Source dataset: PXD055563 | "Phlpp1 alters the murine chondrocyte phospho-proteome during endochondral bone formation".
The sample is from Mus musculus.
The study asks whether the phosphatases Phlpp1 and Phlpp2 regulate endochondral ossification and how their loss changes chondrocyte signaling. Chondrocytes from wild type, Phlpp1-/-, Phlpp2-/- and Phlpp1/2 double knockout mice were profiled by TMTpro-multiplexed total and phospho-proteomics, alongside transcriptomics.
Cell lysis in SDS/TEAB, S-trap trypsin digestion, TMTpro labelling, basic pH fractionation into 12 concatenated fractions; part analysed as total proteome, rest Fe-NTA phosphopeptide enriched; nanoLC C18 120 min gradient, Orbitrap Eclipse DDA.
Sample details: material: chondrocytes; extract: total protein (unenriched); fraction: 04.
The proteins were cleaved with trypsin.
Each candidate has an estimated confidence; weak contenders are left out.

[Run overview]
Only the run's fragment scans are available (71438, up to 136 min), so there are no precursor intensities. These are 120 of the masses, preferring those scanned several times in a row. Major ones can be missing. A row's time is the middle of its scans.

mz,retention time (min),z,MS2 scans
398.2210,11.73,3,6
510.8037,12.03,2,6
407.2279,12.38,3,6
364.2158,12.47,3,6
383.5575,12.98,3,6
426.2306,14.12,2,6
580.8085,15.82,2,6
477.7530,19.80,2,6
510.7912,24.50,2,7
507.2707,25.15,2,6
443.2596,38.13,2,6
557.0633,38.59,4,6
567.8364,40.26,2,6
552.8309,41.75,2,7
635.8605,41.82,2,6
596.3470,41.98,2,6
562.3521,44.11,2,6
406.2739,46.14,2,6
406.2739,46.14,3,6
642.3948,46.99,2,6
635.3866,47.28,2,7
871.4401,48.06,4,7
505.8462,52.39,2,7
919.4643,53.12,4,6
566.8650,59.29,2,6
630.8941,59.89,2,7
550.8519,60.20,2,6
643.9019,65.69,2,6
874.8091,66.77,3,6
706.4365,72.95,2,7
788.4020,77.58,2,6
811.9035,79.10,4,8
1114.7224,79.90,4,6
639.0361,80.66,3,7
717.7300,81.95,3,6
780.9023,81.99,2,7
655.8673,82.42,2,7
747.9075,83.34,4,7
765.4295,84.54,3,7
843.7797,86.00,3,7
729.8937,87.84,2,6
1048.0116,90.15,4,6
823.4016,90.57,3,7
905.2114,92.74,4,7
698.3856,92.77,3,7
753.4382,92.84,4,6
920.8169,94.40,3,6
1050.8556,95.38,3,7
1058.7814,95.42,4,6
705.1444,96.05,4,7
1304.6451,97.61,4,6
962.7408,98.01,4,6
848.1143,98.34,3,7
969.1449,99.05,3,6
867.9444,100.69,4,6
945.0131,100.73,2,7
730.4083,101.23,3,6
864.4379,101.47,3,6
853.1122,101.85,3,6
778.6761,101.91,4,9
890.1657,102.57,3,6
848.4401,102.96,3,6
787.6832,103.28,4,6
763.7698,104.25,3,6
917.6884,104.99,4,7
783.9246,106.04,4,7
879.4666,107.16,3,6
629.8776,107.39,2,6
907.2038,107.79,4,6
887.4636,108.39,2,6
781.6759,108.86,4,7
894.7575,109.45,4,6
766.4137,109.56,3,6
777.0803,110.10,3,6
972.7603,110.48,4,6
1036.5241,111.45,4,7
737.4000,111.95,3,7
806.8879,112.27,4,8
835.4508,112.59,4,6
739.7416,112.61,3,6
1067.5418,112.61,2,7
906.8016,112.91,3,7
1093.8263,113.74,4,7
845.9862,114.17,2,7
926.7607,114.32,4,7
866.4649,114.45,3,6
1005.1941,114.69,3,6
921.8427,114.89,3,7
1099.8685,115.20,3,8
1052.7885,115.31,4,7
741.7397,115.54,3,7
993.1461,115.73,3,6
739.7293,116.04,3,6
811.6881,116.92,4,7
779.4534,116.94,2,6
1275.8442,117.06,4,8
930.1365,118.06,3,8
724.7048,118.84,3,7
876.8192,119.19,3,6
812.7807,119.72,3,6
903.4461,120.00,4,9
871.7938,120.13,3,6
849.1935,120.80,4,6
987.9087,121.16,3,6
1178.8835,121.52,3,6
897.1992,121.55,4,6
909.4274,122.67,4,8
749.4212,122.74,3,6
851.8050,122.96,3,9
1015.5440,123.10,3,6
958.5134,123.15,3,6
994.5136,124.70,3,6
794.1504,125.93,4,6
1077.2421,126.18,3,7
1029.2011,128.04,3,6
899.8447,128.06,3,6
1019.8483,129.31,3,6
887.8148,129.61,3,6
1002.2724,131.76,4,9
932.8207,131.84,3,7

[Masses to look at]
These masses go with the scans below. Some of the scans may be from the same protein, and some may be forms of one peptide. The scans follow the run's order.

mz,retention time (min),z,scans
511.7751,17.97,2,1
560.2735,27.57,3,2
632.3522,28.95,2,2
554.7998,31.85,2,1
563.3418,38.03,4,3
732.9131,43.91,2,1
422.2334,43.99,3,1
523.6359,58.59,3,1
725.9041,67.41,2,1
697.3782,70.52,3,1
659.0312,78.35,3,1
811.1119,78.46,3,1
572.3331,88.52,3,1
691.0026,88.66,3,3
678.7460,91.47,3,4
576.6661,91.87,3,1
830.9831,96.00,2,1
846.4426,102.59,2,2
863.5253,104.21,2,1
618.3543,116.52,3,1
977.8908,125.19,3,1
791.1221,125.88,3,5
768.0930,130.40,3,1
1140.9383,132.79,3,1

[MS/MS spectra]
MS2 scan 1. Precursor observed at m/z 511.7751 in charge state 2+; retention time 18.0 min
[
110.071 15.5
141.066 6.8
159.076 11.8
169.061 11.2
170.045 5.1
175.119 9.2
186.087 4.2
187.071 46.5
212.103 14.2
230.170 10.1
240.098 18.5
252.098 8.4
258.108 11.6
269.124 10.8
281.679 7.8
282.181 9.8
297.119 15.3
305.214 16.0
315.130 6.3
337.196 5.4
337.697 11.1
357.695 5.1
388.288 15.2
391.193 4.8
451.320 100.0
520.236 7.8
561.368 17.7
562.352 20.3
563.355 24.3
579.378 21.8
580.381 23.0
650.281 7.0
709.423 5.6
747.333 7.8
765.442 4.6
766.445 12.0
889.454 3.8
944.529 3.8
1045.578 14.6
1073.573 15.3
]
Peptide call: EGAGEQK(+304.21) (near certain, 99%)
Source protein: Interleukin enhancer-binding factor 3 (Ilf3, Q9Z1X4)
Identified fragments:
[
110.071 15.5 ?
141.066 6.8 ?
159.076 11.8 a2
169.061 11.2 b2-H2O
170.045 5.1 ?
175.119 9.2 ?
186.087 4.2 GAG internal
187.071 46.5 b2
212.103 14.2 ?
230.170 10.1 ?
240.098 18.5 b3-H2O
252.098 8.4 ?
258.108 11.6 b3
269.124 10.8 ?
281.679 7.8 ?
282.181 9.8 ?
297.119 15.3 b4-H2O
305.214 16.0 cleaved tag
315.130 6.3 b4
337.196 5.4 ?
337.697 11.1 ?
357.695 5.1 ?
388.288 15.2 ?
391.193 4.8 ?
451.320 100.0 y1
520.236 7.8 ?
561.368 17.7 y2-H2O
562.352 20.3 y2-NH3
563.355 24.3 ?
579.378 21.8 y2
580.381 23.0 ?
650.281 7.0 ?
709.423 5.6 ?
747.333 7.8 ?
765.442 4.6 y4
766.445 12.0 ?
889.454 3.8 ?
944.529 3.8 ?
1045.578 14.6 ?
1073.573 15.3 ?
]

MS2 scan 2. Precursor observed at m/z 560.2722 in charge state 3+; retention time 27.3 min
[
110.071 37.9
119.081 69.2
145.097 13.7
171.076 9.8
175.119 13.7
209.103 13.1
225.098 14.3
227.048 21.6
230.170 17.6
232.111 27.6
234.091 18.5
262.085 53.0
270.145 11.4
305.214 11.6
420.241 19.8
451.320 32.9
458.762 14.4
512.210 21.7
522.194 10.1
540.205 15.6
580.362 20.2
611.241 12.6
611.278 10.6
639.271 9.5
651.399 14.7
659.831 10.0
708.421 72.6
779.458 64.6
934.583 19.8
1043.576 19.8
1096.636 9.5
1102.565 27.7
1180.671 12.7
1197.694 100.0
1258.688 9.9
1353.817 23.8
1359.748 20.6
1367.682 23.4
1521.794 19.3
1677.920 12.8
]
Peptide call: unassigned

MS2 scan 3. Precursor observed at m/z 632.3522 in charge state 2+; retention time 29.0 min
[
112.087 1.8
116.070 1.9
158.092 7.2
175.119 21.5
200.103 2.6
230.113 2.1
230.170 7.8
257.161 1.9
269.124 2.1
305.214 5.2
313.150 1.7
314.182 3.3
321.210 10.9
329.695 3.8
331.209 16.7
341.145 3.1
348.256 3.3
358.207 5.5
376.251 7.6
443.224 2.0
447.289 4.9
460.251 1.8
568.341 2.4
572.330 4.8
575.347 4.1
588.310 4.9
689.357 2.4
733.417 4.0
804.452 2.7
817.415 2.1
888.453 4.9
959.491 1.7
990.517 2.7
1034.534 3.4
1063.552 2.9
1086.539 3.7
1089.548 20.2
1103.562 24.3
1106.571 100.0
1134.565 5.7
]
Peptide call: (+304.21)-AAQTGAEGVR (near certain, 99%)
Source protein: Centromere-associated protein E (Cenpe, Q6RT24)
Identified fragments:
[
112.087 1.8 Imm-R-NH3
116.070 1.9 ?
158.092 7.2 y1-NH3
175.119 21.5 y1
200.103 2.6 ?
230.113 2.1 TGA internal
230.170 7.8 ?
257.161 1.9 y2-NH3
269.124 2.1 ?
305.214 5.2 cleaved tag
313.150 1.7 ?
314.182 3.3 y3-NH3
321.210 10.9 ?
329.695 3.8 ?
331.209 16.7 y3
341.145 3.1 ?
348.256 3.3 a1
358.207 5.5 ?
376.251 7.6 b1
443.224 2.0 y4-NH3
447.289 4.9 b2
460.251 1.8 y4
568.341 2.4 ?
572.330 4.8 ?
575.347 4.1 b3
588.310 4.9 y6
689.357 2.4 y7
733.417 4.0 b5
804.452 2.7 b6
817.415 2.1 y8
888.453 4.9 y9
959.491 1.7 ?
990.517 2.7 b8
1034.534 3.4 ?
1063.552 2.9 ?
1086.539 3.7 ?
1089.548 20.2 ?
1103.562 24.3 ?
1106.571 100.0 ?
1134.565 5.7 ?
]

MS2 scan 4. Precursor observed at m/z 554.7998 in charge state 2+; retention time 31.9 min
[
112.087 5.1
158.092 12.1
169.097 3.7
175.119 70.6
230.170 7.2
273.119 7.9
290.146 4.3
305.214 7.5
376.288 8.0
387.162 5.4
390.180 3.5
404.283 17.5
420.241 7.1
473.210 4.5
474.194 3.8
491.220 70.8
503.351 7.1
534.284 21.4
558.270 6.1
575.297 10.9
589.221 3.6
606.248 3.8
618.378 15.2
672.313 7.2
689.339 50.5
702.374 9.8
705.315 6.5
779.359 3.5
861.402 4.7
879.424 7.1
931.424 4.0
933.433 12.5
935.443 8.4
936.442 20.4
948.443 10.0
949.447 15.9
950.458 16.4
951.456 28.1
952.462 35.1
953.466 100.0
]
Peptide call: (+304.21)-VVDSNDR (near certain, 99%)
Source protein: ADP-ribosylation factor 1 (Arf1, P84078) (or a close relative)
Identified fragments:
[
112.087 5.1 Imm-R-NH3
158.092 12.1 y1-NH3
169.097 3.7 ?
175.119 70.6 y1
230.170 7.2 ?
273.119 7.9 y2-NH3
290.146 4.3 y2
305.214 7.5 cleaved tag
376.288 8.0 a1
387.162 5.4 y3-NH3
390.180 3.5 ?
404.283 17.5 b1
420.241 7.1 ?
473.210 4.5 y4-H2O
474.194 3.8 y4-NH3
491.220 70.8 y4
503.351 7.1 b2
534.284 21.4 ?
558.270 6.1 ?
575.297 10.9 ?
589.221 3.6 y5-NH3
606.248 3.8 y5
618.378 15.2 b3
672.313 7.2 ?
689.339 50.5 ?
702.374 9.8 ?
705.315 6.5 y6
779.359 3.5 ?
861.402 4.7 ?
879.424 7.1 ?
931.424 4.0 ?
933.433 12.5 ?
935.443 8.4 ?
936.442 20.4 ?
948.443 10.0 ?
949.447 15.9 ?
950.458 16.4 ?
951.456 28.1 ?
952.462 35.1 ?
953.466 100.0 ?
]

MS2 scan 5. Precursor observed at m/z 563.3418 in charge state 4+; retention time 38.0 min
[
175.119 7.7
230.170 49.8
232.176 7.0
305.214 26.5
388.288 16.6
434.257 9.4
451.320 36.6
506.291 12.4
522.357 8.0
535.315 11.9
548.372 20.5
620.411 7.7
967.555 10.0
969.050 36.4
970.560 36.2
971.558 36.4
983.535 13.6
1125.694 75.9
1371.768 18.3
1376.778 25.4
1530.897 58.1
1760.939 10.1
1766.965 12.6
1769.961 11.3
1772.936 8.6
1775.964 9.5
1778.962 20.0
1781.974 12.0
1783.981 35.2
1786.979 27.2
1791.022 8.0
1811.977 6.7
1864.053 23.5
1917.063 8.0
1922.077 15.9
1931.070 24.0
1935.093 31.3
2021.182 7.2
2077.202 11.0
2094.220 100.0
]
Peptide call: (+304.21)-EK(+304.21)EENEK(+304.21)K(+304.21) (very likely, 90%)
Source protein: Proteasome subunit alpha type-7 (Psma7, Q9Z2U0)
Identified fragments:
[
175.119 7.7 ?
230.170 49.8 ?
232.176 7.0 ?
305.214 26.5 cleaved tag
388.288 16.6 ?
434.257 9.4 b1
451.320 36.6 y1
506.291 12.4 ?
522.357 8.0 ?
535.315 11.9 ?
548.372 20.5 ?
620.411 7.7 ?
967.555 10.0 ?
969.050 36.4 ?
970.560 36.2 ?
971.558 36.4 ?
983.535 13.6 ?
1125.694 75.9 ?
1371.768 18.3 ?
1376.778 25.4 ?
1530.897 58.1 ?
1760.939 10.1 ?
1766.965 12.6 ?
1769.961 11.3 ?
1772.936 8.6 ?
1775.964 9.5 ?
1778.962 20.0 ?
1781.974 12.0 ?
1783.981 35.2 ?
1786.979 27.2 ?
1791.022 8.0 ?
1811.977 6.7 ?
1864.053 23.5 ?
1917.063 8.0 ?
1922.077 15.9 ?
1931.070 24.0 ?
1935.093 31.3 ?
2021.182 7.2 ?
2077.202 11.0 ?
2094.220 100.0 ?
]

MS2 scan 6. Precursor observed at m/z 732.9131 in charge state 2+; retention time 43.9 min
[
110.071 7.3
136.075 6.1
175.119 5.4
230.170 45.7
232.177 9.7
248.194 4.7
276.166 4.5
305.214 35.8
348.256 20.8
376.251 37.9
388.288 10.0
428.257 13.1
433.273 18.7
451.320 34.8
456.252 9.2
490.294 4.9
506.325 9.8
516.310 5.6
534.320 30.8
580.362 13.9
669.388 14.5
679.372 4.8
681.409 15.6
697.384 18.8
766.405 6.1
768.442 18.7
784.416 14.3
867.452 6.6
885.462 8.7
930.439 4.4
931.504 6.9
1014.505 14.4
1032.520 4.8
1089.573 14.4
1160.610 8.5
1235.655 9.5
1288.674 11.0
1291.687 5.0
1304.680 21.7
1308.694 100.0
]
Peptide call: (+304.21)-AGTYSTEK(+304.21) (near certain, 99%)
Source protein: Neuroguidin (Ngdn, Q9DB96)
Identified fragments:
[
110.071 7.3 ?
136.075 6.1 Imm-Y
175.119 5.4 ?
230.170 45.7 ?
232.177 9.7 ?
248.194 4.7 ?
276.166 4.5 ?
305.214 35.8 cleaved tag
348.256 20.8 a1
376.251 37.9 b1
388.288 10.0 ?
428.257 13.1 ?
433.273 18.7 b2
451.320 34.8 y1
456.252 9.2 ?
490.294 4.9 ?
506.325 9.8 a3
516.310 5.6 b3-H2O
534.320 30.8 b3
580.362 13.9 y2
669.388 14.5 a4
679.372 4.8 b4-H2O
681.409 15.6 y3
697.384 18.8 b4
766.405 6.1 b5-H2O
768.442 18.7 y4
784.416 14.3 b5
867.452 6.6 b6-H2O
885.462 8.7 b6
930.439 4.4 ?
931.504 6.9 y5
1014.505 14.4 b7
1032.520 4.8 ?
1089.573 14.4 y7
1160.610 8.5 ?
1235.655 9.5 ?
1288.674 11.0 ?
1291.687 5.0 ?
1304.680 21.7 ?
1308.694 100.0 ?
]

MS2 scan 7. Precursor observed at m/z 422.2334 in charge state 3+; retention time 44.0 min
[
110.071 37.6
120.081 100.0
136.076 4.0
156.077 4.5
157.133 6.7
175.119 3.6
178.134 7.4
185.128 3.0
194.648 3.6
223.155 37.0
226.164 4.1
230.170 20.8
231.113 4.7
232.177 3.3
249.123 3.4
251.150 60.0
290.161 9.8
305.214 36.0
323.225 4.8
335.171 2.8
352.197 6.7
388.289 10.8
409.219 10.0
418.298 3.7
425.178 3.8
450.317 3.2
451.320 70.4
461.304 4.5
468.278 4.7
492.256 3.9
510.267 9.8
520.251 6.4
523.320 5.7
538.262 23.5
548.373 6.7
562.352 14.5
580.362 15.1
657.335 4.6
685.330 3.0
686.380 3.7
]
Peptide call: HLTGEFEK(+304.21) (near certain, 99%)
Source protein: GTP-binding nuclear protein Ran (Ran, P62827) (or a close relative)
Identified fragments:
[
110.071 37.6 Imm-H
120.081 100.0 Imm-F
136.076 4.0 ?
156.077 4.5 ?
157.133 6.7 ?
175.119 3.6 ?
178.134 7.4 ?
185.128 3.0 ?
194.648 3.6 ?
223.155 37.0 a2
226.164 4.1 y1²⁺
230.170 20.8 ?
231.113 4.7 ?
232.177 3.3 ?
249.123 3.4 ?
251.150 60.0 b2
290.161 9.8 ?
305.214 36.0 cleaved tag
323.225 4.8 ?
335.171 2.8 ?
352.197 6.7 b3
388.289 10.8 ?
409.219 10.0 b4
418.298 3.7 ?
425.178 3.8 ?
450.317 3.2 ?
451.320 70.4 y1
461.304 4.5 ?
468.278 4.7 ?
492.256 3.9 ?
510.267 9.8 a5
520.251 6.4 b5-H2O
523.320 5.7 ?
538.262 23.5 b5
548.373 6.7 ?
562.352 14.5 y2-H2O
580.362 15.1 y2
657.335 4.6 a6
685.330 3.0 b6
686.380 3.7 ?
]

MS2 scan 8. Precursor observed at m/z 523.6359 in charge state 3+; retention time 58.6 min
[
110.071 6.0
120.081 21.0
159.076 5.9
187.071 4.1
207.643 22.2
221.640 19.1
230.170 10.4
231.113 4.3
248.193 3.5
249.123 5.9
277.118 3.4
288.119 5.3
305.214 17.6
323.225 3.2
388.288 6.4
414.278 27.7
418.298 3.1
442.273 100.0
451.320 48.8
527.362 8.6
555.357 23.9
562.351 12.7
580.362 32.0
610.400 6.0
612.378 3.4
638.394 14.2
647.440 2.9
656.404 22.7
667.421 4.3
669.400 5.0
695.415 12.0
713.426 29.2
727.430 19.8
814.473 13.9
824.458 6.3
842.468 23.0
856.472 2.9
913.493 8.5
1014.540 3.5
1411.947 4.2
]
Relative to scan 7, this peptide measures about 304.21 Da heavier. Recurring here: scan 7's y1 and y2. Moved by the same mass: scan 7's b2 to 555.357, b3 to 656.404, b4 to 713.426, b5 to 842.468.
Peptide call: (+304.21)-HLTGEFEK(+304.21) (near certain, 99%)
Source protein: GTP-binding nuclear protein Ran (Ran, P62827) (or a close relative)
Identified fragments:
[
110.071 6.0 Imm-H
120.081 21.0 Imm-F
159.076 5.9 TG internal
187.071 4.1 GE internal
207.643 22.2 ?
221.640 19.1 b1²⁺
230.170 10.4 ?
231.113 4.3 ?
248.193 3.5 ?
249.123 5.9 EF-CO internal
277.118 3.4 EF internal
288.119 5.3 TGE internal
305.214 17.6 cleaved tag
323.225 3.2 ?
388.288 6.4 ?
414.278 27.7 a1
418.298 3.1 ?
442.273 100.0 b1
451.320 48.8 y1
527.362 8.6 a2
555.357 23.9 b2
562.351 12.7 y2-H2O
580.362 32.0 y2
610.400 6.0 ?
612.378 3.4 ?
638.394 14.2 b3-H2O
647.440 2.9 ?
656.404 22.7 b3
667.421 4.3 ?
669.400 5.0 ?
695.415 12.0 b4-H2O
713.426 29.2 b4
727.430 19.8 y3
814.473 13.9 a5
824.458 6.3 b5-H2O
842.468 23.0 b5
856.472 2.9 y4
913.493 8.5 y5
1014.540 3.5 y6
1411.947 4.2 ?
]

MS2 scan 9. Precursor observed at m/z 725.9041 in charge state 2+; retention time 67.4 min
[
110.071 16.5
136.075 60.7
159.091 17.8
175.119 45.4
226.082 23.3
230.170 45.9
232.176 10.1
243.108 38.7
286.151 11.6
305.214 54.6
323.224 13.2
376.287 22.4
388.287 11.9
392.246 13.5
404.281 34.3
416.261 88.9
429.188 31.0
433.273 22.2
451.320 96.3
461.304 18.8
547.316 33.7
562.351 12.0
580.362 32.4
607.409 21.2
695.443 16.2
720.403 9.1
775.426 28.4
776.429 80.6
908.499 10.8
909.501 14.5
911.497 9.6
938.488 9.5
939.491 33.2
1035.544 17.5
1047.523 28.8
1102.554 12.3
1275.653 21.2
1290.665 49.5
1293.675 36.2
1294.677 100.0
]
Peptide call: (+304.21)-VGMGATVDIQR (near certain, 99%)
Source protein: Ubiquitin-associated domain-containing protein 2 (Ubac2, Q8R1K1)
Identified fragments:
[
110.071 16.5 ?
136.075 60.7 ?
159.091 17.8 ?
175.119 45.4 y1
226.082 23.3 ?
230.170 45.9 ?
232.176 10.1 ?
243.108 38.7 ?
286.151 11.6 y2-NH3
305.214 54.6 cleaved tag
323.224 13.2 ?
376.287 22.4 a1
388.287 11.9 ?
392.246 13.5 ?
404.281 34.3 b1
416.261 88.9 y3
429.188 31.0 ?
433.273 22.2 ?
451.320 96.3 ?
461.304 18.8 b2
547.316 33.7 ?
562.351 12.0 ?
580.362 32.4 ?
607.409 21.2 ?
695.443 16.2 ?
720.403 9.1 b5
775.426 28.4 ?
776.429 80.6 ?
908.499 10.8 ?
909.501 14.5 ?
911.497 9.6 ?
938.488 9.5 ?
939.491 33.2 ?
1035.544 17.5 b8
1047.523 28.8 y10
1102.554 12.3 ?
1275.653 21.2 ?
1290.665 49.5 ?
1293.675 36.2 ?
1294.677 100.0 ?
]

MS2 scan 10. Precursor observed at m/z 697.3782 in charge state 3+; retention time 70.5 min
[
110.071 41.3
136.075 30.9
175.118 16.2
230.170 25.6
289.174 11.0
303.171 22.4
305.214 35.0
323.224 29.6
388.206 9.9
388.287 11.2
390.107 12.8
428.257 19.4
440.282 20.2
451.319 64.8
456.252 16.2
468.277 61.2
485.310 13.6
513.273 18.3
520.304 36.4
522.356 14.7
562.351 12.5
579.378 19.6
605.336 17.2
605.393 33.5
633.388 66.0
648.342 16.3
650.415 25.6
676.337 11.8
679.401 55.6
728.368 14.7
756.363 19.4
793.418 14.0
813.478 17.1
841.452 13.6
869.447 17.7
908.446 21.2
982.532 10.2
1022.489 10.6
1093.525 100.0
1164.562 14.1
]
Peptide call: (+304.21)-SQIC(+57.02)DNAALYAQK(+304.21) (near certain, 99%)
Source protein: Exportin-2 (Cse1l, Q9ERK4)
Identified fragments:
[
110.071 41.3 ?
136.075 30.9 Imm-Y
175.118 16.2 ?
230.170 25.6 ?
289.174 11.0 ?
303.171 22.4 ?
305.214 35.0 cleaved tag
323.224 29.6 ?
388.206 9.9 ?
388.287 11.2 ?
390.107 12.8 C(+57.02)DN internal
428.257 19.4 ?
440.282 20.2 ?
451.319 64.8 y1
456.252 16.2 ?
468.277 61.2 ?
485.310 13.6 ?
513.273 18.3 ?
520.304 36.4 b2
522.356 14.7 ?
562.351 12.5 y2-NH3
579.378 19.6 y2
605.336 17.2 ?
605.393 33.5 a3
633.388 66.0 b3
648.342 16.3 ?
650.415 25.6 y3
676.337 11.8 ?
679.401 55.6 ?
728.368 14.7 ?
756.363 19.4 ?
793.418 14.0 b4
813.478 17.1 y4
841.452 13.6 ?
869.447 17.7 ?
908.446 21.2 b5
982.532 10.2 ?
1022.489 10.6 b6
1093.525 100.0 b7
1164.562 14.1 b8
]

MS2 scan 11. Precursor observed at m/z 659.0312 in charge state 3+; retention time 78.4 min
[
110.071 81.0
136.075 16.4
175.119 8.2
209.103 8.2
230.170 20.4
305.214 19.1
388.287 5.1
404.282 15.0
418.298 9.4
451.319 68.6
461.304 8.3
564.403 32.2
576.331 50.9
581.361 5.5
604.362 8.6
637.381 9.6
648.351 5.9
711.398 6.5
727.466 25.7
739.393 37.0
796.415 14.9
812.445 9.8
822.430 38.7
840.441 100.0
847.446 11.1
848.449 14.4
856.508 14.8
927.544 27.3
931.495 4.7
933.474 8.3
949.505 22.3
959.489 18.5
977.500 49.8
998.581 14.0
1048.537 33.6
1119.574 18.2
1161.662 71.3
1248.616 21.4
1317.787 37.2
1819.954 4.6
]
Peptide call: (+304.21)-VGDYTHAAEYLK(+304.21) (near certain, 99%)
Source protein: mRNA cap guanine-N(7) methyltransferase (Rnmt, Q9D0L8)
Identified fragments:
[
110.071 81.0 Imm-H
136.075 16.4 Imm-Y
175.119 8.2 ?
209.103 8.2 HA internal
230.170 20.4 ?
305.214 19.1 cleaved tag
388.287 5.1 ?
404.282 15.0 b1
418.298 9.4 ?
451.319 68.6 y1
461.304 8.3 b2
564.403 32.2 y2
576.331 50.9 b3
581.361 5.5 ?
604.362 8.6 ?
637.381 9.6 ?
648.351 5.9 ?
711.398 6.5 a4
727.466 25.7 y3
739.393 37.0 b4
796.415 14.9 ?
812.445 9.8 a5
822.430 38.7 b5-H2O
840.441 100.0 b5
847.446 11.1 ?
848.449 14.4 ?
856.508 14.8 y4
927.544 27.3 y5
931.495 4.7 ?
933.474 8.3 ?
949.505 22.3 a6
959.489 18.5 b6-H2O
977.500 49.8 b6
998.581 14.0 y6
1048.537 33.6 b7
1119.574 18.2 b8
1161.662 71.3 ?
1248.616 21.4 b9
1317.787 37.2 ?
1819.954 4.6 ?
]

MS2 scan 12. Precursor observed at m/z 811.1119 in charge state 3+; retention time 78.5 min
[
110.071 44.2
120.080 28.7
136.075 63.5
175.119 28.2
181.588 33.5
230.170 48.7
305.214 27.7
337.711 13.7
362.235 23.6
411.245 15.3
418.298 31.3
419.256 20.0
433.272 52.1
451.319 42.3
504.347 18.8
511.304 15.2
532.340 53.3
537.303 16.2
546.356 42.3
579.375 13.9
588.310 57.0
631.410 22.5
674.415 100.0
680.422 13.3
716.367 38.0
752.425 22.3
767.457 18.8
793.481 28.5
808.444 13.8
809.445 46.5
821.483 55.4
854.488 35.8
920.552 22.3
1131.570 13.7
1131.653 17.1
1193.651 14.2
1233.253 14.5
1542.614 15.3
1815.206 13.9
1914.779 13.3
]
Peptide call: (+304.21)-GAIQFVTQYQHSSTQK(+304.21) (near certain, 99%)
Source protein: Protein transport protein Sec23B (Sec23b, Q9D662)
Identified fragments:
[
110.071 44.2 Imm-H
120.080 28.7 Imm-F
136.075 63.5 Imm-Y
175.119 28.2 ?
181.588 33.5 ?
230.170 48.7 ?
305.214 27.7 cleaved tag
337.711 13.7 ?
362.235 23.6 b1
411.245 15.3 ?
418.298 31.3 ?
419.256 20.0 ?
433.272 52.1 b2
451.319 42.3 y1
504.347 18.8 ?
511.304 15.2 ?
532.340 53.3 ?
537.303 16.2 ?
546.356 42.3 b3
579.375 13.9 y2
588.310 57.0 ?
631.410 22.5 ?
674.415 100.0 b4
680.422 13.3 y3
716.367 38.0 ?
752.425 22.3 ?
767.457 18.8 y4
793.481 28.5 ?
808.444 13.8 ?
809.445 46.5 ?
821.483 55.4 b5
854.488 35.8 y5
920.552 22.3 b6
1131.570 13.7 ?
1131.653 17.1 b8-H2O
1193.651 14.2 ?
1233.253 14.5 ?
1542.614 15.3 ?
1815.206 13.9 ?
1914.779 13.3 ?
]

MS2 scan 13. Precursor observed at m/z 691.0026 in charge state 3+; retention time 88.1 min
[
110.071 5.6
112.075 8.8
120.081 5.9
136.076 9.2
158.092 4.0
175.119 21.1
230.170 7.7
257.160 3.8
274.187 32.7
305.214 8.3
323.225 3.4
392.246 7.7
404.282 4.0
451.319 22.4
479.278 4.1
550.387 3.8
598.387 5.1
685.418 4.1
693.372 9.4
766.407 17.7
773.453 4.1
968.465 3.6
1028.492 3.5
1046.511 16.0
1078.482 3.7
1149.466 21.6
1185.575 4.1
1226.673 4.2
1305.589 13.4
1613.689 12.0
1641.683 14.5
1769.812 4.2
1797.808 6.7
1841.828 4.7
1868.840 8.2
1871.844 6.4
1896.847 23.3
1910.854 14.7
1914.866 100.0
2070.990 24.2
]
Peptide call: unknown

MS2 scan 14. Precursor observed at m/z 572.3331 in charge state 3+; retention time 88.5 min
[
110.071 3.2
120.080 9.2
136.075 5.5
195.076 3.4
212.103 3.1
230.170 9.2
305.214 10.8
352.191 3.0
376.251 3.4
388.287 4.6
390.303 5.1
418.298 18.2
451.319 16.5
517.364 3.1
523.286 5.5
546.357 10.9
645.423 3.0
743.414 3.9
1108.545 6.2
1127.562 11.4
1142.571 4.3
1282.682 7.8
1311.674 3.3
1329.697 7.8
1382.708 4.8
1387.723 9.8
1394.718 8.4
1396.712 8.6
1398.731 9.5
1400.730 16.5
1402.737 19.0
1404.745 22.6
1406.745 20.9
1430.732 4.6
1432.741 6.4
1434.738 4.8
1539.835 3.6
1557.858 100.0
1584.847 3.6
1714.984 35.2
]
Peptide call: (+304.21)-ILNPEEIEK(+304.21) with a sodium ion in place of a proton (+21.982 Da); the site is not settled (long shot, 25%); alternatively other (likely, 75%)
Source protein: Proteasome subunit alpha type-7 (Psma7, Q9Z2U0), if the peptide is right
Identified fragments:
[
110.071 3.2 ?
120.080 9.2 ?
136.075 5.5 ?
195.076 3.4 ?
212.103 3.1 ?
230.170 9.2 ?
305.214 10.8 cleaved tag
352.191 3.0 ?
376.251 3.4 ?
388.287 4.6 ?
390.303 5.1 a1
418.298 18.2 b1
451.319 16.5 y1
517.364 3.1 ?
523.286 5.5 ?
546.357 10.9 ?
645.423 3.0 b3
743.414 3.9 ?
1108.545 6.2 ?
1127.562 11.4 ?
1142.571 4.3 ?
1282.682 7.8 ?
1311.674 3.3 ?
1329.697 7.8 ?
1382.708 4.8 ?
1387.723 9.8 ?
1394.718 8.4 ?
1396.712 8.6 ?
1398.731 9.5 ?
1400.730 16.5 ?
1402.737 19.0 ?
1404.745 22.6 ?
1406.745 20.9 ?
1430.732 4.6 ?
1432.741 6.4 ?
1434.738 4.8 ?
1539.835 3.6 ?
1557.858 100.0 ?
1584.847 3.6 ?
1714.984 35.2 precursor
]

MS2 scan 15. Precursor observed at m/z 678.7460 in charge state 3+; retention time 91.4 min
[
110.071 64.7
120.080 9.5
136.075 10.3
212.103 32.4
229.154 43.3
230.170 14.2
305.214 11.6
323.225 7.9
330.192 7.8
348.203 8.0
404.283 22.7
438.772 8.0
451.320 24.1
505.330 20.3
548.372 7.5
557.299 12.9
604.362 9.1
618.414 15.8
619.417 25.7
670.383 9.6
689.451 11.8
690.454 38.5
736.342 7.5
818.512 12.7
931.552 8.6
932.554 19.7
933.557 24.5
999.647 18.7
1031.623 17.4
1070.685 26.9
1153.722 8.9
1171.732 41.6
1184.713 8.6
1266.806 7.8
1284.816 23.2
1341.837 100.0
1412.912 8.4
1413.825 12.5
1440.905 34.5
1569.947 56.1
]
Peptide call: (+304.21)-K(+304.21)YVATLGVEVHPL (near certain, 99%)
Source protein: GTP-binding nuclear protein Ran (Ran, P62827)
Identified fragments:
[
110.071 64.7 Imm-H
120.080 9.5 ?
136.075 10.3 Imm-Y
212.103 32.4 ?
229.154 43.3 y2
230.170 14.2 ?
305.214 11.6 cleaved tag
323.225 7.9 ?
330.192 7.8 ?
348.203 8.0 y3-H2O
404.283 22.7 ?
438.772 8.0 ?
451.320 24.1 ?
505.330 20.3 ?
548.372 7.5 ?
557.299 12.9 ?
604.362 9.1 ?
618.414 15.8 ?
619.417 25.7 ?
670.383 9.6 ?
689.451 11.8 ?
690.454 38.5 ?
736.342 7.5 ?
818.512 12.7 ?
931.552 8.6 ?
932.554 19.7 ?
933.557 24.5 ?
999.647 18.7 b3
1031.623 17.4 ?
1070.685 26.9 b4
1153.722 8.9 b5-H2O
1171.732 41.6 b5
1184.713 8.6 ?
1266.806 7.8 b6-H2O
1284.816 23.2 b6
1341.837 100.0 b7
1412.912 8.4 a8
1413.825 12.5 ?
1440.905 34.5 b8
1569.947 56.1 b9
]

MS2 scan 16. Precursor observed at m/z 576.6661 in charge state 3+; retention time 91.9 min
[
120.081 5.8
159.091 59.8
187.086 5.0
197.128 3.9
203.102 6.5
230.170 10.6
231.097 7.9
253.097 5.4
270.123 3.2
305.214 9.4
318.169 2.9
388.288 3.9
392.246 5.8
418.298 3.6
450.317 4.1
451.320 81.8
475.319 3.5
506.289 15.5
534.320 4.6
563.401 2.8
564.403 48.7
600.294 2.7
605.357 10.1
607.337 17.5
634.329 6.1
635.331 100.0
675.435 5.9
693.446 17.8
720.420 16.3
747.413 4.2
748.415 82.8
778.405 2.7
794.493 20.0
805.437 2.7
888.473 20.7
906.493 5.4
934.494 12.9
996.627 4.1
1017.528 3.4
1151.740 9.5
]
Peptide call: (+304.21)-SNELWTEIK(+304.21) (near certain, 99%)
Source protein: Exportin-2 (Cse1l, Q9ERK4)
Identified fragments:
[
120.081 5.8 ?
159.091 59.8 Imm-W
187.086 5.0 ?
197.128 3.9 ?
203.102 6.5 TE-CO internal
230.170 10.6 ?
231.097 7.9 TE internal
253.097 5.4 ?
270.123 3.2 ?
305.214 9.4 cleaved tag
318.169 2.9 ?
388.288 3.9 ?
392.246 5.8 b1
418.298 3.6 ?
450.317 4.1 ?
451.320 81.8 y1
475.319 3.5 ?
506.289 15.5 b2
534.320 4.6 ?
563.401 2.8 ?
564.403 48.7 y2
600.294 2.7 ?
605.357 10.1 ?
607.337 17.5 a3
634.329 6.1 ?
635.331 100.0 b3
675.435 5.9 y3-H2O
693.446 17.8 y3
720.420 16.3 a4
747.413 4.2 ?
748.415 82.8 b4
778.405 2.7 ?
794.493 20.0 y4
805.437 2.7 ?
888.473 20.7 ?
906.493 5.4 a5
934.494 12.9 b5
996.627 4.1 ?
1017.528 3.4 b6-H2O
1151.740 9.5 ?
]

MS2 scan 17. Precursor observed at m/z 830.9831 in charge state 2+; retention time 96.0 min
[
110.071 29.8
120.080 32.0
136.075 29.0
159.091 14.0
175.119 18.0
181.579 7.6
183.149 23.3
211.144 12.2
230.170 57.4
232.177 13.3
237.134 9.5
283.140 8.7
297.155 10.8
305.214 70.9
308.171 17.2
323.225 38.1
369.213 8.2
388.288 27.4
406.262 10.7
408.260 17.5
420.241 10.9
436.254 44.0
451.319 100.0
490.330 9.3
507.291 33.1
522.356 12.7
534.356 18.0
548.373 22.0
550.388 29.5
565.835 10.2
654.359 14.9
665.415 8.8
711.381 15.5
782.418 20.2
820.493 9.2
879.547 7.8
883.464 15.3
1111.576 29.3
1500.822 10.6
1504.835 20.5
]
Peptide call: (+304.21)-MAFGATLDVK(+304.21) (near certain, 99%)
Source protein: Protein transport protein Sec23B (Sec23b, Q9D662)
Identified fragments:
[
110.071 29.8 ?
120.080 32.0 Imm-F
136.075 29.0 ?
159.091 14.0 ?
175.119 18.0 ?
181.579 7.6 ?
183.149 23.3 ?
211.144 12.2 ?
230.170 57.4 ?
232.177 13.3 ?
237.134 9.5 ?
283.140 8.7 ?
297.155 10.8 ?
305.214 70.9 cleaved tag
308.171 17.2 ?
323.225 38.1 ?
369.213 8.2 ?
388.288 27.4 ?
406.262 10.7 ?
408.260 17.5 a1
420.241 10.9 ?
436.254 44.0 b1
451.319 100.0 y1
490.330 9.3 ?
507.291 33.1 b2
522.356 12.7 ?
534.356 18.0 ?
548.373 22.0 ?
550.388 29.5 y2
565.835 10.2 ?
654.359 14.9 b3
665.415 8.8 y3
711.381 15.5 b4
782.418 20.2 b5
820.493 9.2 ?
879.547 7.8 y5
883.464 15.3 b6
1111.576 29.3 b8
1500.822 10.6 ?
1504.835 20.5 ?
]

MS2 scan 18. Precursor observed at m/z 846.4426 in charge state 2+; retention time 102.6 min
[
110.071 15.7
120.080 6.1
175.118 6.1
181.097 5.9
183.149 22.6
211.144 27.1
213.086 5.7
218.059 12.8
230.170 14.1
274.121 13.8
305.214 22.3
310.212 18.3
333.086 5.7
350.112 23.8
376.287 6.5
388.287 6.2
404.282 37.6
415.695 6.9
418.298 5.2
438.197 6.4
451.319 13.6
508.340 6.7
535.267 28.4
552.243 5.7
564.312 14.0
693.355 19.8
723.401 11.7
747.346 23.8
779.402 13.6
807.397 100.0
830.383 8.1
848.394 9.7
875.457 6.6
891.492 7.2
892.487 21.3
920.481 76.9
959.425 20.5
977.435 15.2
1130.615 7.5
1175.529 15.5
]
Peptide call: (+304.21)-VC(+57.02)ENIPIVLC(+57.02)GN (near certain, 99%)
Source protein: GTP-binding nuclear protein Ran (Ran, P62827) (or a close relative)
Identified fragments:
[
110.071 15.7 ?
120.080 6.1 ?
175.118 6.1 ?
181.097 5.9 ?
183.149 22.6 IP-CO internal
211.144 27.1 IP internal
213.086 5.7 ?
218.059 12.8 C(+57.02)G internal
230.170 14.1 ?
274.121 13.8 LC(+57.02) internal
305.214 22.3 cleaved tag
310.212 18.3 PIV internal
333.086 5.7 y3-NH3
350.112 23.8 y3
376.287 6.5 a1
388.287 6.2 ?
404.282 37.6 b1
415.695 6.9 ?
418.298 5.2 ?
438.197 6.4 ?
451.319 13.6 ?
508.340 6.7 ?
535.267 28.4 ?
552.243 5.7 ?
564.312 14.0 b2
693.355 19.8 b3
723.401 11.7 ?
747.346 23.8 ?
779.402 13.6 a4
807.397 100.0 b4
830.383 8.1 ?
848.394 9.7 ?
875.457 6.6 ?
891.492 7.2 ?
892.487 21.3 a5
920.481 76.9 b5
959.425 20.5 ?
977.435 15.2 ?
1130.615 7.5 b7
1175.529 15.5 ?
]

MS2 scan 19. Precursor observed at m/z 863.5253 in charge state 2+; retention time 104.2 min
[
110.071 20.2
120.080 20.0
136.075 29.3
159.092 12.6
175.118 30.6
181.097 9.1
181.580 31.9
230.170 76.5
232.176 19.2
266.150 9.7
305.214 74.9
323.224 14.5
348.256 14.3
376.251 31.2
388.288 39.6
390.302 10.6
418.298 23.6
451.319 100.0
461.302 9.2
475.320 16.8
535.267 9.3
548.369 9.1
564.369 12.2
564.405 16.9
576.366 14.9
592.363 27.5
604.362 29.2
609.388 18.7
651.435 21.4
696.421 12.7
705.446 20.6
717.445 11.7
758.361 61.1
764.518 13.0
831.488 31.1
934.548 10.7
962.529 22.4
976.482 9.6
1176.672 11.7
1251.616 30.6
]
Peptide call: (+304.21)-AVELNMISLK(+304.21) (near certain, 99%)
Source protein: Phosphoserine aminotransferase (Psat1, Q99K85)
Identified fragments:
[
110.071 20.2 ?
120.080 20.0 ?
136.075 29.3 ?
159.092 12.6 ?
175.118 30.6 ?
181.097 9.1 ?
181.580 31.9 ?
230.170 76.5 ?
232.176 19.2 ?
266.150 9.7 ?
305.214 74.9 cleaved tag
323.224 14.5 ?
348.256 14.3 a1
376.251 31.2 b1
388.288 39.6 ?
390.302 10.6 ?
418.298 23.6 ?
451.319 100.0 y1
461.302 9.2 ?
475.320 16.8 b2
535.267 9.3 ?
548.369 9.1 ?
564.369 12.2 ?
564.405 16.9 y2
576.366 14.9 a3
592.363 27.5 ?
604.362 29.2 b3
609.388 18.7 ?
651.435 21.4 y3
696.421 12.7 ?
705.446 20.6 ?
717.445 11.7 b4
758.361 61.1 ?
764.518 13.0 y4
831.488 31.1 b5
934.548 10.7 ?
962.529 22.4 b6
976.482 9.6 ?
1176.672 11.7 ?
1251.616 30.6 ?
]
Likely co-fragmented peptide: (+304.21)-SSILLDVK(+304.21)PWDDETDM(+15.99)AQLETC(+57.02)VR, 4+, precursor 862.19. Ions: y1 175.118, y4 535.267, b3 592.363, b4 705.446, y8 976.482

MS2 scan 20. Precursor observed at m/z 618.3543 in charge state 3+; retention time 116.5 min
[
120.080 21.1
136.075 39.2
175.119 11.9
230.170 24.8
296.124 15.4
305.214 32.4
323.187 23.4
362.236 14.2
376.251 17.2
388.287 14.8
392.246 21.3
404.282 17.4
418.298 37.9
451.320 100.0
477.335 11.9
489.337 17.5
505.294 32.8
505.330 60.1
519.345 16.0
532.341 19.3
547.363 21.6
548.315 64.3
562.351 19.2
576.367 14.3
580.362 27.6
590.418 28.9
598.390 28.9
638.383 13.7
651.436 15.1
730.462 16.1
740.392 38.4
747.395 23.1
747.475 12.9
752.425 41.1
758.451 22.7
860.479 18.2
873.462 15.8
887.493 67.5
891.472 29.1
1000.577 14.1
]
Peptide call: (+304.21)-GWPLELLC(+57.02)EK(+304.21) (toss-up, 60%); alternatively (+304.21)-GWPLELIC(+57.02)EK(+304.21) (toss-up, 40%)
Source protein: Interleukin enhancer-binding factor 3 (Ilf3, Q9Z1X4) (or a close relative)
Identified fragments for the leading candidate:
[
120.080 21.1 ?
136.075 39.2 ?
175.119 11.9 ?
230.170 24.8 ?
296.124 15.4 ?
305.214 32.4 cleaved tag
323.187 23.4 ?
362.236 14.2 b1
376.251 17.2 ?
388.287 14.8 ?
392.246 21.3 ?
404.282 17.4 ?
418.298 37.9 ?
451.320 100.0 y1
477.335 11.9 ?
489.337 17.5 ?
505.294 32.8 ?
505.330 60.1 ?
519.345 16.0 ?
532.341 19.3 ?
547.363 21.6 ?
548.315 64.3 b2
562.351 19.2 y2-H2O
576.367 14.3 ?
580.362 27.6 y2
590.418 28.9 ?
598.390 28.9 ?
638.383 13.7 ?
651.436 15.1 ?
730.462 16.1 ?
740.392 38.4 y3
747.395 23.1 ?
747.475 12.9 ?
752.425 41.1 ?
758.451 22.7 b4
860.479 18.2 ?
873.462 15.8 ?
887.493 67.5 b5
891.472 29.1 ?
1000.577 14.1 b6
]

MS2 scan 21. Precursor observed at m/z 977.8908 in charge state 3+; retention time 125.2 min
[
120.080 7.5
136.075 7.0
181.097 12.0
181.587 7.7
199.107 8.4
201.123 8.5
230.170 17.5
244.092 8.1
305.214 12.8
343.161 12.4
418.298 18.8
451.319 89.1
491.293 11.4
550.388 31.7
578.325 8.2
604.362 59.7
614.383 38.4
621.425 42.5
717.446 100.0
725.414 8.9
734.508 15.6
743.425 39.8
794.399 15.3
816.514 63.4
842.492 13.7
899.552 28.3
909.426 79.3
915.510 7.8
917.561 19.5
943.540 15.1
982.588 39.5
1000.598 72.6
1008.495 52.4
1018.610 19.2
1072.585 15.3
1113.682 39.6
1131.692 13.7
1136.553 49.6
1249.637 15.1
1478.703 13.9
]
Peptide call: (+304.21)-LGEIVTTIPTIGFNVETVEYK(+304.21) (near certain, 99%)
Source protein: ADP-ribosylation factor 1 (Arf1, P84078) (or a close relative)
Identified fragments:
[
120.080 7.5 Imm-F
136.075 7.0 Imm-Y
181.097 12.0 PT-H2O internal
181.587 7.7 ?
199.107 8.4 PT internal
201.123 8.5 VT internal
230.170 17.5 ?
244.092 8.1 ?
305.214 12.8 cleaved tag
343.161 12.4 NVE internal
418.298 18.8 b1
451.319 89.1 y1
491.293 11.4 ?
550.388 31.7 ?
578.325 8.2 ?
604.362 59.7 b3
614.383 38.4 y2
621.425 42.5 ?
717.446 100.0 b4
725.414 8.9 y3-H2O
734.508 15.6 ?
743.425 39.8 y3
794.399 15.3 ?
816.514 63.4 b5
842.492 13.7 y4
899.552 28.3 b6-H2O
909.426 79.3 ?
915.510 7.8 ?
917.561 19.5 b6
943.540 15.1 y5
982.588 39.5 ?
1000.598 72.6 b7-H2O
1008.495 52.4 ?
1018.610 19.2 b7
1072.585 15.3 y6
1113.682 39.6 b8-H2O
1131.692 13.7 b8
1136.553 49.6 ?
1249.637 15.1 ?
1478.703 13.9 ?
]

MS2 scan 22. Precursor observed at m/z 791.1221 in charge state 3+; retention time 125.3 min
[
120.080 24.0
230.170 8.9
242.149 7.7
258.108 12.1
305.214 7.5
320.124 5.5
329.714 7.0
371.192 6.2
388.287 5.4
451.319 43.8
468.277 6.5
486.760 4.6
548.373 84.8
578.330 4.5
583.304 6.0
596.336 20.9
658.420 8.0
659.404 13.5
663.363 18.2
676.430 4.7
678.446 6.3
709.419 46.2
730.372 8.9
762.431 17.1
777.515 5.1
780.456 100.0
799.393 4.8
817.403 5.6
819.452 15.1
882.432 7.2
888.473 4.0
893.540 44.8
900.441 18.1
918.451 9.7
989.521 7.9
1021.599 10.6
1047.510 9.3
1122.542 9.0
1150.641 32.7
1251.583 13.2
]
Peptide call: (+304.21)-YGALALQEIFDGIQPK(+304.21) (near certain, 99%)
Source protein: Exportin-2 (Cse1l, Q9ERK4)
Identified fragments:
[
120.080 24.0 Imm-F
230.170 8.9 ?
242.149 7.7 LQ internal
258.108 12.1 QE internal
305.214 7.5 cleaved tag
320.124 5.5 FDG internal
329.714 7.0 ?
371.192 6.2 LQE internal
388.287 5.4 ?
451.319 43.8 y1
468.277 6.5 b1
486.760 4.6 ?
548.373 84.8 y2
578.330 4.5 b3-H2O
583.304 6.0 ?
596.336 20.9 b3
658.420 8.0 y3-H2O
659.404 13.5 y3-NH3
663.363 18.2 ?
676.430 4.7 y3
678.446 6.3 ?
709.419 46.2 b4
730.372 8.9 ?
762.431 17.1 ?
777.515 5.1 ?
780.456 100.0 b5
799.393 4.8 ?
817.403 5.6 ?
819.452 15.1 ?
882.432 7.2 ?
888.473 4.0 ?
893.540 44.8 b6
900.441 18.1 ?
918.451 9.7 ?
989.521 7.9 ?
1021.599 10.6 b7
1047.510 9.3 ?
1122.542 9.0 ?
1150.641 32.7 b8
1251.583 13.2 ?
]
Likely co-fragmented peptide: (+304.21)-DYFSTFGEVLMVQVK(+304.21), 3+, precursor 791.10. Ions: b2 583.304, y3 678.446, b3 730.372, y4 777.515, b4 817.403, b5 918.451, b7 1122.542, b8 1251.583

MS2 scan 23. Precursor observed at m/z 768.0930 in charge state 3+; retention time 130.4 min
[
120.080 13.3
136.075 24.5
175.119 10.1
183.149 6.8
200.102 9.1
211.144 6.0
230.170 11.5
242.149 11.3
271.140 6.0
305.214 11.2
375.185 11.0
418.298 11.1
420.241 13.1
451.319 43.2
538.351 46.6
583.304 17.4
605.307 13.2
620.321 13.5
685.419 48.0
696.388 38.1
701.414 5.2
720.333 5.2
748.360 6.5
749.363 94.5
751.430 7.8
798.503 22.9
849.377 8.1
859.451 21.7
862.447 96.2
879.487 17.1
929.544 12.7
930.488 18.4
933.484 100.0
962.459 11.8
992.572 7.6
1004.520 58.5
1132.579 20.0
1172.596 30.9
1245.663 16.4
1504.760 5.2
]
Peptide call: (+304.21)-DAEELAAQLQMLFSK(+304.21) (near certain, 99%)
Source protein: Chitobiosyldiphosphodolichol beta-mannosyltransferase (Alg1, Q921Q3)
Identified fragments:
[
120.080 13.3 Imm-F
136.075 24.5 ?
175.119 10.1 ?
183.149 6.8 ?
200.102 9.1 AQ internal
211.144 6.0 ?
230.170 11.5 ?
242.149 11.3 QL internal
271.140 6.0 AAQ internal
305.214 11.2 cleaved tag
375.185 11.0 ?
418.298 11.1 ?
420.241 13.1 b1
451.319 43.2 y1
538.351 46.6 y2
583.304 17.4 ?
605.307 13.2 ?
620.321 13.5 b3
685.419 48.0 y3
696.388 38.1 ?
701.414 5.2 ?
720.333 5.2 ?
748.360 6.5 ?
749.363 94.5 b4
751.430 7.8 ?
798.503 22.9 y4
849.377 8.1 ?
859.451 21.7 ?
862.447 96.2 b5
879.487 17.1 ?
929.544 12.7 y5
930.488 18.4 ?
933.484 100.0 b6
962.459 11.8 ?
992.572 7.6 ?
1004.520 58.5 b7
1132.579 20.0 b8
1172.596 30.9 ?
1245.663 16.4 b9
1504.760 5.2 b11
]
Likely co-fragmented peptide: (+304.21)-DYIYAVTPLLEDALMDR, 3+, precursor 768.07. Ions: y1 175.119, b2 583.304, y5 605.307, b3 696.388, y6 720.333, y7 849.377, b4 859.451, b5 930.488, y8 962.459, y10 1172.596

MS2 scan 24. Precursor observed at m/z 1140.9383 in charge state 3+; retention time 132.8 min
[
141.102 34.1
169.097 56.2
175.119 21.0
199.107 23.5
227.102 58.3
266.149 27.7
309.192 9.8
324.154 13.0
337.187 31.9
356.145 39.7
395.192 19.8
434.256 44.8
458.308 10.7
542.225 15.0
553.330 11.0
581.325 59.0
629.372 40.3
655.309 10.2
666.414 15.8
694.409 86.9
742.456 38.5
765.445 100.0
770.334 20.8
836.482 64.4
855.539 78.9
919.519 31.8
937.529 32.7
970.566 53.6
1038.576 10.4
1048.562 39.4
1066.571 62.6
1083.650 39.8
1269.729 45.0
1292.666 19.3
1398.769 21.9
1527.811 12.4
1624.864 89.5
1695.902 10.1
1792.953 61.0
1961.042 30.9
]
Peptide call: (+304.21)-EFLAATEPEPAPAPAPEEWLDILGNGLLR (near certain, 99%)
Source protein: Peptidyl-prolyl cis-trans isomerase FKBP8 (Fkbp8, O35465)
Identified fragments:
[
141.102 34.1 PA-CO internal
169.097 56.2 PA internal
175.119 21.0 y1
199.107 23.5 EP-CO internal
227.102 58.3 EP internal
266.149 27.7 PAP internal
309.192 9.8 ?
324.154 13.0 PEP internal
337.187 31.9 PAPA internal
356.145 39.7 EPE internal
395.192 19.8 PEPA internal
434.256 44.8 b1
458.308 10.7 y4
542.225 15.0 PEEW internal
553.330 11.0 a2
581.325 59.0 b2
629.372 40.3 y6
655.309 10.2 PEEWL internal
666.414 15.8 a3
694.409 86.9 b3
742.456 38.5 y7
765.445 100.0 b4
770.334 20.8 PEEWLD internal
836.482 64.4 b5
855.539 78.9 y8
919.519 31.8 b6-H2O
937.529 32.7 b6
970.566 53.6 y9
1038.576 10.4 a7
1048.562 39.4 b7-H2O
1066.571 62.6 b7
1083.650 39.8 y10
1269.729 45.0 y11
1292.666 19.3 b9
1398.769 21.9 y12
1527.811 12.4 y13
1624.864 89.5 y14
1695.902 10.1 y15
1792.953 61.0 y16
1961.042 30.9 y18
]

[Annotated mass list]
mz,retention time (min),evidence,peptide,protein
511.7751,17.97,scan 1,EGAGEQK(+304.21),Ilf3
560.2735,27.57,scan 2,unknown,-
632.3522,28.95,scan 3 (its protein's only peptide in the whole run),(+304.21)-AAQTGAEGVR,Cenpe (rests on one peptide)
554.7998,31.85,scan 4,(+304.21)-VVDSNDR,Arf1 (or a close relative)
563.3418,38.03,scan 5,(+304.21)-EK(+304.21)EENEK(+304.21)K(+304.21),Psma7
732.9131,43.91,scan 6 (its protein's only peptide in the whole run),(+304.21)-AGTYSTEK(+304.21),Ngdn (rests on one peptide)
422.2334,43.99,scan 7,HLTGEFEK(+304.21),Ran (or a close relative)
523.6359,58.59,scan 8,(+304.21)-HLTGEFEK(+304.21),Ran (or a close relative)
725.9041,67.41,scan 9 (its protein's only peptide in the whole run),(+304.21)-VGMGATVDIQR,Ubac2 (rests on one peptide)
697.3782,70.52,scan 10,(+304.21)-SQIC(+57.02)DNAALYAQK(+304.21),Cse1l
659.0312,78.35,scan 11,(+304.21)-VGDYTHAAEYLK(+304.21),Rnmt
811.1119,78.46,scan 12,(+304.21)-GAIQFVTQYQHSSTQK(+304.21),Sec23b
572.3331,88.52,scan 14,"(+304.21)-ILNPEEIEK(+304.21) and a sodium ion in place of a proton (+21.982 Da), position not fixed by the fragments (only a guess)","Psma7, if the peptide is right"
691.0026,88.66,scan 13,unknown,-
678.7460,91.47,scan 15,(+304.21)-K(+304.21)YVATLGVEVHPL,Ran
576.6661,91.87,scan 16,(+304.21)-SNELWTEIK(+304.21),Cse1l
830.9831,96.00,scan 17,(+304.21)-MAFGATLDVK(+304.21),Sec23b
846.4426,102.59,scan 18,(+304.21)-VC(+57.02)ENIPIVLC(+57.02)GN,Ran (or a close relative)
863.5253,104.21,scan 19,(+304.21)-AVELNMISLK(+304.21),Psat1
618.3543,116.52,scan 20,(+304.21)-GWPLELLC(+57.02)EK(+304.21) (I or L uncertain),Ilf3 (or a close relative)
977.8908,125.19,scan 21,(+304.21)-LGEIVTTIPTIGFNVETVEYK(+304.21),Arf1 (or a close relative)
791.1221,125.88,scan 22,(+304.21)-YGALALQEIFDGIQPK(+304.21),Cse1l
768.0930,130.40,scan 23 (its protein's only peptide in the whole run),(+304.21)-DAEELAAQLQMLFSK(+304.21),Alg1 (rests on one peptide)
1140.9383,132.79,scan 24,(+304.21)-EFLAATEPEPAPAPAPEEWLDILGNGLLR,Fkbp8

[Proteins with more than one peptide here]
- Scans 1 and 20: 2 peptides of Interleukin enhancer-binding factor 3 (Ilf3, Q9Z1X4). These scans cover residues 75-81 and 248-257 of its 898 residues. 1 of the peptides could also come from a close relative.
- Scans 4 and 21: 2 peptides of ADP-ribosylation factor 1 (Arf1, P84078). These scans cover residues 39-59 and 91-97 of its 181 residues. Each could also come from a close relative.
- Scans 7, 8, 15 and 18: 3 peptides of GTP-binding nuclear protein Ran (Ran, P62827). These scans cover residues 30-50 and 111-122 of its 216 residues. 2 of the peptides could also come from a close relative.
- Scans 10, 16 and 22: 3 peptides of Exportin-2 (Cse1l, Q9ERK4). These scans cover residues 166-174, 269-281 and 801-816 of its 971 residues.
- Scans 12 and 17: 2 peptides of Protein transport protein Sec23B (Sec23b, Q9D662). These scans cover residues 402-411 and 479-494 of its 767 residues.